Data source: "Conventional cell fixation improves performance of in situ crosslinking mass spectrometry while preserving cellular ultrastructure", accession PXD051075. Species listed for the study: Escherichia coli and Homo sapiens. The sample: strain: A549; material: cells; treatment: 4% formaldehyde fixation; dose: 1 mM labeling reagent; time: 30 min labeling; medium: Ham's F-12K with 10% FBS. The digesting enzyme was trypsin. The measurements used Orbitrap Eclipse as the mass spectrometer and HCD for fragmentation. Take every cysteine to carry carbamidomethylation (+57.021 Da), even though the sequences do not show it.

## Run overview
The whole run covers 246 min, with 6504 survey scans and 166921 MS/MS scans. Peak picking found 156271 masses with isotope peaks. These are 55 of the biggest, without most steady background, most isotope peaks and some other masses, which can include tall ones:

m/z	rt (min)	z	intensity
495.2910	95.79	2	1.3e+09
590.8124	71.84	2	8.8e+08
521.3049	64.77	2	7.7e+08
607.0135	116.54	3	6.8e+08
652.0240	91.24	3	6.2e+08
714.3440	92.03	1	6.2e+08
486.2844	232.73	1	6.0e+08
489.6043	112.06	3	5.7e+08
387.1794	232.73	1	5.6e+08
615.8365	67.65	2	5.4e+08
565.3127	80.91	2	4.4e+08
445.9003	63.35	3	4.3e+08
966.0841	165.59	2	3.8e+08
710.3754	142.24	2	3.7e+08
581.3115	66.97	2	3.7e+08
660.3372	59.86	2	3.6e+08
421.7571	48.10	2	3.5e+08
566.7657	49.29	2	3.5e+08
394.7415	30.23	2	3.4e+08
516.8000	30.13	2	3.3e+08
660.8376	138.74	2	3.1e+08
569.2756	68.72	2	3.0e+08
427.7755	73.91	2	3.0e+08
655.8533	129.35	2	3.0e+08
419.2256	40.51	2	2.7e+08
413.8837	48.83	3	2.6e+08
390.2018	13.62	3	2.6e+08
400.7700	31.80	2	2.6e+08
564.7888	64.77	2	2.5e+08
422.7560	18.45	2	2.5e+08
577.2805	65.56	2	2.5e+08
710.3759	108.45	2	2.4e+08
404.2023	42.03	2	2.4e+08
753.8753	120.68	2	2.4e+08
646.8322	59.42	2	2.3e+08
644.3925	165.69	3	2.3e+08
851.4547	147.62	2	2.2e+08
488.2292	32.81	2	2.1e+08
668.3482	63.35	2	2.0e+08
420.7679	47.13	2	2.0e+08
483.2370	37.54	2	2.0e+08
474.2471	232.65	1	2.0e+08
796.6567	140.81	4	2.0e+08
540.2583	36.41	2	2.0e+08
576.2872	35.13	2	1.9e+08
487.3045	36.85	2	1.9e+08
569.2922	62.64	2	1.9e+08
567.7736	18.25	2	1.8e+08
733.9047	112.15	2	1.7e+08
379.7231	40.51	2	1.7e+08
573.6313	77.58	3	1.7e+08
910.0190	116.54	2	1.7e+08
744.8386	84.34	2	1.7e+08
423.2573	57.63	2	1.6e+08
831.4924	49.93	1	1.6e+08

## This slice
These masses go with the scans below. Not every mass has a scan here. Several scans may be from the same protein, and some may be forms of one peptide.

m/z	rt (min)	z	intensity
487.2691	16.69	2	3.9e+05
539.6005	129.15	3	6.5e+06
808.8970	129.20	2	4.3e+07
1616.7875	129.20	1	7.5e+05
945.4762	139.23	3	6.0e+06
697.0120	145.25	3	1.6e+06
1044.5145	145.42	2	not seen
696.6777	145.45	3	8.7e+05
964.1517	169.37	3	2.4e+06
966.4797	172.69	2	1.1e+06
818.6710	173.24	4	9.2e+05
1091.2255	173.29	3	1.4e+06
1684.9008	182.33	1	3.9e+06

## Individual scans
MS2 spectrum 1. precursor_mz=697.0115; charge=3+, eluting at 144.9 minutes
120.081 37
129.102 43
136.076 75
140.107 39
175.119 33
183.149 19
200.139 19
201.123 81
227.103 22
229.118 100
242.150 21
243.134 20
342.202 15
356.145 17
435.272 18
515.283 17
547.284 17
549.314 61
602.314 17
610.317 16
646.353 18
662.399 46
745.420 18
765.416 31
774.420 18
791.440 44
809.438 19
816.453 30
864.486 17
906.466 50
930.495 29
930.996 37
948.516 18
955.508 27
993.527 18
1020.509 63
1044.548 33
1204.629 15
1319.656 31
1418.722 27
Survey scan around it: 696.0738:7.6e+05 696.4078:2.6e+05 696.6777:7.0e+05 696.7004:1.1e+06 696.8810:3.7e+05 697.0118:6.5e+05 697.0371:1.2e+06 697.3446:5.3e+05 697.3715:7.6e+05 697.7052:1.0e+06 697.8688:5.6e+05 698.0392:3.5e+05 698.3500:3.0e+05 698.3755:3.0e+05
Top candidate: GETK[Propionyl]SFYPEEVSSMVLTK at M+1 0.40 / other 0.60
From: Heat shock cognate 71 kDa protein (HSPA8, P11142), if the peptide is right
Ion assignments: 136.076 immonium Y, 129.102 y1-H2O, 120.081 immonium F, 765.416 y7, 993.527 y9, 864.486 y8, 610.317 y11++

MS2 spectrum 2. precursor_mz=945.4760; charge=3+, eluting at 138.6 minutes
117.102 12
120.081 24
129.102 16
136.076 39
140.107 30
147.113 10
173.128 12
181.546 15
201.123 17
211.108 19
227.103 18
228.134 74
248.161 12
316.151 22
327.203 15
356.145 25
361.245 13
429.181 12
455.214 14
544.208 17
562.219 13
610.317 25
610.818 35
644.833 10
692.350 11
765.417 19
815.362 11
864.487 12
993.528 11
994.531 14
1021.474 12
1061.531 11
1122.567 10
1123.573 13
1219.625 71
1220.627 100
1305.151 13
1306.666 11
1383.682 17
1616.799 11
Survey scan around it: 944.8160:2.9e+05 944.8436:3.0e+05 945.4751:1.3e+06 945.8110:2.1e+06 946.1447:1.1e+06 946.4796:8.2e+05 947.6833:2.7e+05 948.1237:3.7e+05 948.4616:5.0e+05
Top candidate: VQVEYK[Propionyl]GETKSFYPEEVSSMVLTK 0.20 / VQVEYKGETK[Propionyl]SFYPEEVSSMVLTK 0.20 / other 0.60
From: Heat shock cognate 71 kDa protein (HSPA8, P11142), if the peptide is right
Ion assignments for the first candidate: 1220.627 y11 M+1, 228.134 b2, 1219.625 y11, 136.076 immonium Y, 610.818 y11++ M+1, 610.317 y11++, 356.145 internal-PEE, 120.081 immonium F, 316.151 internal-EVS, 211.108 b2-NH3, 765.417 y7, 227.103 internal-PE, 129.102 y1-H2O, 327.203 b3, 455.214 internal-PEEV, 994.531 y9 M+1, 361.245 y3, 1123.573 y10 M+1, 864.487 y8, 248.161 y2, 993.528 y9, 1616.799 y14, 147.113 y1, 1122.567 y10

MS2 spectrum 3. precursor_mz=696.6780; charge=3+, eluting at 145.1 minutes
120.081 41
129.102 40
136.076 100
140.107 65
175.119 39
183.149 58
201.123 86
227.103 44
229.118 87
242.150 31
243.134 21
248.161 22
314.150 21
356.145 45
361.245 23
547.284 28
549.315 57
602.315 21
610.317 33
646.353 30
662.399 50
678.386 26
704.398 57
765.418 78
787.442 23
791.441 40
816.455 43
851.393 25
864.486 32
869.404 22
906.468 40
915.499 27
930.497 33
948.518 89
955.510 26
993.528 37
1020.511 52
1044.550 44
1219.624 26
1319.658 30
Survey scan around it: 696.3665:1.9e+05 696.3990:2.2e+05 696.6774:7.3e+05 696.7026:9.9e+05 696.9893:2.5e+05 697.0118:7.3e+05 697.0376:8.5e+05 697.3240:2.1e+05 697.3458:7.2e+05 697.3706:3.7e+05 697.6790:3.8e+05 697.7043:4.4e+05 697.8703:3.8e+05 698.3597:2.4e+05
Top candidate: GETK[Propionyl]SFYPEEVSSMVLTK 0.40 / other 0.60
From: Heat shock cognate 71 kDa protein (HSPA8, P11142), if the peptide is right
Ion assignments: 136.076 immonium Y, 765.418 y7, 356.145 internal-PEE, 120.081 immonium F, 129.102 y1-H2O, 993.528 y9, 610.317 y11++, 864.486 y8, 678.386 y6, 1219.624 y11, 851.393 b7-H2O, 361.245 y3, 869.404 b7, 248.161 y2

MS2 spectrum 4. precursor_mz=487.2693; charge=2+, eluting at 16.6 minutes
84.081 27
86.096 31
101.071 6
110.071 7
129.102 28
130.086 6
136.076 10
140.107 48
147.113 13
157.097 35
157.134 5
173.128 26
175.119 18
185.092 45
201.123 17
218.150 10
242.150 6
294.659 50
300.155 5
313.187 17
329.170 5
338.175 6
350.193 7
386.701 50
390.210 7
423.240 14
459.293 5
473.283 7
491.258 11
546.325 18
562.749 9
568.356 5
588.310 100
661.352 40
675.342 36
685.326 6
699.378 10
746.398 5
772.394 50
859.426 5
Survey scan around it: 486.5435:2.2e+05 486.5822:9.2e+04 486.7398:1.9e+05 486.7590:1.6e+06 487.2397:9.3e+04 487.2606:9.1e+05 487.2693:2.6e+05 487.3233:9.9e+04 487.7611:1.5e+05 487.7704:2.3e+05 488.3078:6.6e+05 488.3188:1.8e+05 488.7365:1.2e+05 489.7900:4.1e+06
Top candidate: AGK[Propionyl]DSGK[Propionyl]AK 0.90
From: Histone H2A.Z (H2AZ1, P0C0S5) (or a close relative)
Ion assignments: 661.352 y6, 129.102 y1-H2O, 84.081 immonium K-NH3, 546.325 y5, 313.187 b3, 201.123 y2-NH3, 423.240 y7++, 147.113 y1, 218.150 y2, 130.086 y1-NH3, 101.071 a2, 459.293 y4

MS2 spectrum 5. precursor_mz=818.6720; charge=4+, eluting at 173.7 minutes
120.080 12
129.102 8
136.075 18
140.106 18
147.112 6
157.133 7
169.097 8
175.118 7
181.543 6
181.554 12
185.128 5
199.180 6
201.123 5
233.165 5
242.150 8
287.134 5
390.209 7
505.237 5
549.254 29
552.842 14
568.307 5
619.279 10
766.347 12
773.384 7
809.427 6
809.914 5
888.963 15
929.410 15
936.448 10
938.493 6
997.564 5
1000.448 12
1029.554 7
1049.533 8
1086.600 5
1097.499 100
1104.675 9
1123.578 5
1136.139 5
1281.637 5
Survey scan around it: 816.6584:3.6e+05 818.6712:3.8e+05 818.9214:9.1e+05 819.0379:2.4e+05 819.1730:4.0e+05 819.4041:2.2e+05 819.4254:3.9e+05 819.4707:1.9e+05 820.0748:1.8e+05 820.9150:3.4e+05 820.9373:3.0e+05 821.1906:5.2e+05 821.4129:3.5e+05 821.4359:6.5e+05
Top candidate: MKEIAEAYLGK[Propionyl]TVTNAVVTVPAYFNDSQR 0.35 / other 0.65
From: Heat shock cognate 71 kDa protein (HSPA8, P11142), if the peptide is right
Ion assignments: 1097.499 y9, 549.254 y9++, 136.075 immonium Y, 888.963 b16++, 929.410 y7, 766.347 y6, 1000.448 y8, 120.080 immonium F, 936.448 b8, 619.279 y5, 242.150 internal-GK[Propionyl], 1049.533 b9, 169.097 internal-PA, 390.209 y3, 175.118 y1, 157.133 internal-IA-CO, 773.384 b7, 1029.554 b19-H2O++, 938.493 b17++, 287.134 internal-TNA, 201.123 internal-TV, 185.128 internal-IA, 505.237 y4

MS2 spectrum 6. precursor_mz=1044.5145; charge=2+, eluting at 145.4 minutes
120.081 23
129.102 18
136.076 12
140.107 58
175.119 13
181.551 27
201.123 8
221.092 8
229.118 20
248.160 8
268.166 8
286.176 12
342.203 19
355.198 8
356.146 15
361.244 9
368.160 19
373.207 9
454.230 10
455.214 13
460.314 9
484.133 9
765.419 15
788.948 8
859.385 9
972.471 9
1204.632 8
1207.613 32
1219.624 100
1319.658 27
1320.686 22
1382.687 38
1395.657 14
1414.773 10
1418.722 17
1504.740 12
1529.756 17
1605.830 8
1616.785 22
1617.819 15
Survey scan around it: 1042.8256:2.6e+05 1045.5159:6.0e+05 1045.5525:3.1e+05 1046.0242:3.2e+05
Top candidate: GETK[Propionyl]SFYPEEVSSMVLTK 0.40 / other 0.60
From: Heat shock cognate 71 kDa protein (HSPA8, P11142), if the peptide is right
Ion assignments: 1219.624 y11, 1382.687 y12, 120.081 immonium F, 1616.785 y14, 129.102 y1-H2O, 1529.756 y13, 765.419 y7, 356.146 internal-PEE, 455.214 b4-NH3, 136.076 immonium Y, 454.230 b4-H2O, 460.314 y4, 361.244 y3, 373.207 internal-TK[Propionyl]S, 248.160 y2, 355.198 internal-TK[Propionyl]S-H2O

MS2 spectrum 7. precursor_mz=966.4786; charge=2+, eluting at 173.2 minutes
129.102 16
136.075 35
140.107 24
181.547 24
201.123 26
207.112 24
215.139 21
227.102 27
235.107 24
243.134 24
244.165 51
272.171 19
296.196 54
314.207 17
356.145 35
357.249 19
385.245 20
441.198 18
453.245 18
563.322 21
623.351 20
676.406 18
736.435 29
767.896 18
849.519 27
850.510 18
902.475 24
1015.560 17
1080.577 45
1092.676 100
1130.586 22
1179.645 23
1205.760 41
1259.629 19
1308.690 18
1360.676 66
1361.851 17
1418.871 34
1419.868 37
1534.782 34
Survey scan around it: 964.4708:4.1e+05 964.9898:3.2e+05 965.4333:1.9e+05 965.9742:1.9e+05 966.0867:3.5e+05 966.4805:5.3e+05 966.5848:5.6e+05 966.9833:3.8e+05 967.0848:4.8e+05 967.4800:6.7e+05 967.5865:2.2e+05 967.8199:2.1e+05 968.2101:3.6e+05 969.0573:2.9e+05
Top candidate: SFYPEEVSSMVLTK[Propionyl]MK 0.30 / other 0.70
From: Heat shock cognate 71 kDa protein (HSPA8, P11142), if the peptide is right
Ion assignments: 296.196 internal-VLT-H2O, 1080.577 y9, 356.145 internal-PEE, 136.075 immonium Y, 1534.782 y13, 207.112 a2, 235.107 b2, 1179.645 y10, 563.322 y4, 676.406 y5, 767.896 y13++, 1308.690 y11, 314.207 internal-VLT, 129.102 y1-H2O

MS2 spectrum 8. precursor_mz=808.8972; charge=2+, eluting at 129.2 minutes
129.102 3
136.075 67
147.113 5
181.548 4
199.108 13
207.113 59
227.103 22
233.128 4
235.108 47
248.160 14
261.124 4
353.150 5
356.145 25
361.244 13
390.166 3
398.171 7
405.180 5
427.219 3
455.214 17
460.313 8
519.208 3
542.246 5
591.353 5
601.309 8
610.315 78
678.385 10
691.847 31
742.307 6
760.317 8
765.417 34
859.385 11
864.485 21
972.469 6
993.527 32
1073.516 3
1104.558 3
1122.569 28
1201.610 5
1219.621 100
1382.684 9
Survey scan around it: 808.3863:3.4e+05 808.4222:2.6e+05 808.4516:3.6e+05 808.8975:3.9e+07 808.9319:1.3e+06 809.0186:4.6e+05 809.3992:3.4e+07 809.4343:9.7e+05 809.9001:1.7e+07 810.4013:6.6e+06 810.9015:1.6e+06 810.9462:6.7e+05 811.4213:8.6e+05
Top candidate: SFYPEEVSSMVLTK 0.99
From: Heat shock cognate 71 kDa protein (HSPA8, P11142)
Ion assignments: 1219.621 y11, 610.315 y11++, 136.075 immonium Y, 207.113 a2, 235.108 b2, 765.417 y7, 993.527 y9, 691.847 y12++, 1122.569 y10, 356.145 internal-PEE, 227.103 internal-PE, 864.485 y8, 455.214 internal-PEEV, 248.160 y2, 199.108 internal-PE-CO, 361.244 y3, 678.385 y6, 1382.684 y12, 601.309 y11-H2O++, 460.313 y4, 398.171 b3, 1201.610 y11-H2O, 405.180 internal-VSSM, 147.113 y1, 591.353 y5, 542.246 internal-PEEVS, 261.124 internal-YP, 233.128 internal-YP-CO, 1104.558 y10-H2O, 129.102 y1-H2O, 519.208 internal-YPEE, 390.166 internal-YPE

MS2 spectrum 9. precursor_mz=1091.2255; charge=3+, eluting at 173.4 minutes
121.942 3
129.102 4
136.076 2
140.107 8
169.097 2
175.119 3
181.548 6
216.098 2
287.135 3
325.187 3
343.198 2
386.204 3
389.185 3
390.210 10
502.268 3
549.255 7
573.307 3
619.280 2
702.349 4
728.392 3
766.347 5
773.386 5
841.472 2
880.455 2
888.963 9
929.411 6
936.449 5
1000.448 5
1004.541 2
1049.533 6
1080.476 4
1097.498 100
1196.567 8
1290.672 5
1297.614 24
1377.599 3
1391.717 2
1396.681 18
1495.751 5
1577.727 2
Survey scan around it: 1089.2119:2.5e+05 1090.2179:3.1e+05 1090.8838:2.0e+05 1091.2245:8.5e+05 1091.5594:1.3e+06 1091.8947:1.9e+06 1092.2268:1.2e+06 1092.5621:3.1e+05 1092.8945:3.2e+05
Top candidate: MKEIAEAYLGK[Propionyl]TVTNAVVTVPAYFNDSQR 0.90
From: Heat shock cognate 71 kDa protein (HSPA8, P11142)
Ion assignments: 1097.498 y9, 1297.614 y11, 1396.681 y12, 390.210 y3, 888.963 b16++, 1196.567 y10, 549.255 y9++, 1049.533 b9, 929.411 y7, 1495.751 y13, 936.449 b8, 773.386 b7, 1000.448 y8, 1290.672 b11, 766.347 y6, 702.349 b6, 1080.476 y9-NH3, 287.135 internal-TNA, 175.119 y1, 386.204 internal-VTNA, 502.268 b4, 325.187 internal-GK[Propionyl]T-H2O, 389.185 b3, 573.307 b5, 1391.717 b12, 880.455 b16-NH3++, 619.280 y5, 136.076 immonium Y, 216.098 internal-TN, 169.097 internal-PA, 343.198 internal-GK[Propionyl]T

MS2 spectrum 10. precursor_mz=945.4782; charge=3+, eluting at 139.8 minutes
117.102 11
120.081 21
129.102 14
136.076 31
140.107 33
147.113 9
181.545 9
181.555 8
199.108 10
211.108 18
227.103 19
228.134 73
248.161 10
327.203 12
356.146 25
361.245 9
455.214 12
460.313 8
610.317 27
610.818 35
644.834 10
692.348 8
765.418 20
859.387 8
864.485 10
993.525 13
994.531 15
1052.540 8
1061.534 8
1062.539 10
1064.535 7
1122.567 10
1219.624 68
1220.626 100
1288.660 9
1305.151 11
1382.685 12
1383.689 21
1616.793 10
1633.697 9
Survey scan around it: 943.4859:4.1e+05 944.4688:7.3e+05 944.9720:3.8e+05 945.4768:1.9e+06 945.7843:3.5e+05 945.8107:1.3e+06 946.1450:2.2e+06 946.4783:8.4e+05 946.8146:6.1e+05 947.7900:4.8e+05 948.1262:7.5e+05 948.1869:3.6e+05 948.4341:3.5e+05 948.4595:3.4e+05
Top candidate: VQVEYK[Propionyl]GETKSFYPEEVSSMVLTK 0.45 / VQVEYKGETK[Propionyl]SFYPEEVSSMVLTK 0.40
From: Heat shock cognate 71 kDa protein (HSPA8, P11142)
Ion assignments for the first candidate: 1220.626 y11 M+1, 228.134 b2, 1219.624 y11, 610.818 y11++ M+1, 136.076 immonium Y, 610.317 y11++, 356.146 internal-PEE, 120.081 immonium F, 765.418 y7, 227.103 internal-PE, 211.108 b2-NH3, 994.531 y9 M+1, 129.102 y1-H2O, 993.525 y9, 327.203 b3, 455.214 internal-PEEV, 1382.685 y12, 1616.793 y14, 248.161 y2, 199.108 internal-PE-CO, 864.485 y8, 1122.567 y10, 361.245 y3, 147.113 y1, 460.313 y4

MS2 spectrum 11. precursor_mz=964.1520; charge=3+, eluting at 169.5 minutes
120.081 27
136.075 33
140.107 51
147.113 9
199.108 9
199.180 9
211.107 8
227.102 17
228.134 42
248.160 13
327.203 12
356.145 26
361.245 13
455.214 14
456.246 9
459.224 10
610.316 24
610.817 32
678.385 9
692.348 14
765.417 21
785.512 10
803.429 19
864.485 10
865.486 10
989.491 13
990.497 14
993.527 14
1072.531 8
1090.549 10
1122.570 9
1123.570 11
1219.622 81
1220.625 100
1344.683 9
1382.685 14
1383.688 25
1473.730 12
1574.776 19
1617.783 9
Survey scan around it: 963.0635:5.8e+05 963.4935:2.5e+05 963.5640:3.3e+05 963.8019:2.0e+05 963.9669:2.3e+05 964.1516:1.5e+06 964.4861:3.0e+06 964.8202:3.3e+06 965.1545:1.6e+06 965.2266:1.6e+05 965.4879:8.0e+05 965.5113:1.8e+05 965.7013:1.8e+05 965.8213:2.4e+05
Compared with scan 8, the neutral mass is about 1273.65 Da heavier. The peaks in common include that scan's y6, y7, y8, y9, y10, y11, y11++ and y12.
Top candidate: VQVEYK[Propionyl]GETK[Propionyl]SFYPEEVSSMVLTK 0.85 / other 0.15
From: Heat shock cognate 71 kDa protein (HSPA8, P11142)
Ion assignments: 1220.625 y11 M+1, 1219.622 y11, 228.134 b2, 136.075 immonium Y, 610.817 y11++ M+1, 120.081 immonium F, 356.145 internal-PEE, 610.316 y11++, 765.417 y7, 803.429 b6, 227.102 internal-PE, 993.527 y9, 990.497 b8 M+1, 455.214 internal-PEEV, 1382.685 y12, 248.160 y2, 361.245 y3, 989.491 b8, 327.203 b3, 1123.570 y10 M+1, 865.486 y8 M+1, 1090.549 b9, 864.485 y8, 678.385 y6, 199.108 internal-PE-CO, 147.113 y1, 1122.570 y10, 456.246 b4, 1072.531 b9-H2O, 211.107 b2-NH3

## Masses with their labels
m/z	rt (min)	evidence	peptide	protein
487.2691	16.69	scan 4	AGK[Propionyl]DSGK[Propionyl]AK	H2AZ1 (or a close relative)
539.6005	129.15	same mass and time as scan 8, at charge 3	SFYPEEVSSMVLTK	HSPA8
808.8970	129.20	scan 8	SFYPEEVSSMVLTK	HSPA8
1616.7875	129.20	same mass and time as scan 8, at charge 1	SFYPEEVSSMVLTK	HSPA8
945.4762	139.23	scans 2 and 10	VQVEYK[Propionyl]GETKSFYPEEVSSMVLTK (site uncertain)	HSPA8
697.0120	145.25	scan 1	GETK[Propionyl]SFYPEEVSSMVLTK at M+1 (only a guess)	HSPA8, if the peptide is right
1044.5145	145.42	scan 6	GETK[Propionyl]SFYPEEVSSMVLTK (only a guess)	HSPA8, if the peptide is right
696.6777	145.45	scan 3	GETK[Propionyl]SFYPEEVSSMVLTK (only a guess)	HSPA8, if the peptide is right
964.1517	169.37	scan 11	VQVEYK[Propionyl]GETK[Propionyl]SFYPEEVSSMVLTK	HSPA8
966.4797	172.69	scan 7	SFYPEEVSSMVLTK[Propionyl]MK (only a guess)	HSPA8, if the peptide is right
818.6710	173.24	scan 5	MKEIAEAYLGK[Propionyl]TVTNAVVTVPAYFNDSQR (only a guess)	HSPA8, if the peptide is right
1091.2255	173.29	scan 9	MKEIAEAYLGK[Propionyl]TVTNAVVTVPAYFNDSQR	HSPA8
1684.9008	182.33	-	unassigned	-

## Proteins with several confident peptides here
- Scans 8, 9, 10 and 11: 3 peptides of Heat shock cognate 71 kDa protein (HSPA8, P11142). These scans cover residues 103-155 of its 646 residues. Scans 1, 2, 3, 5, 6 and 7 may belong here too.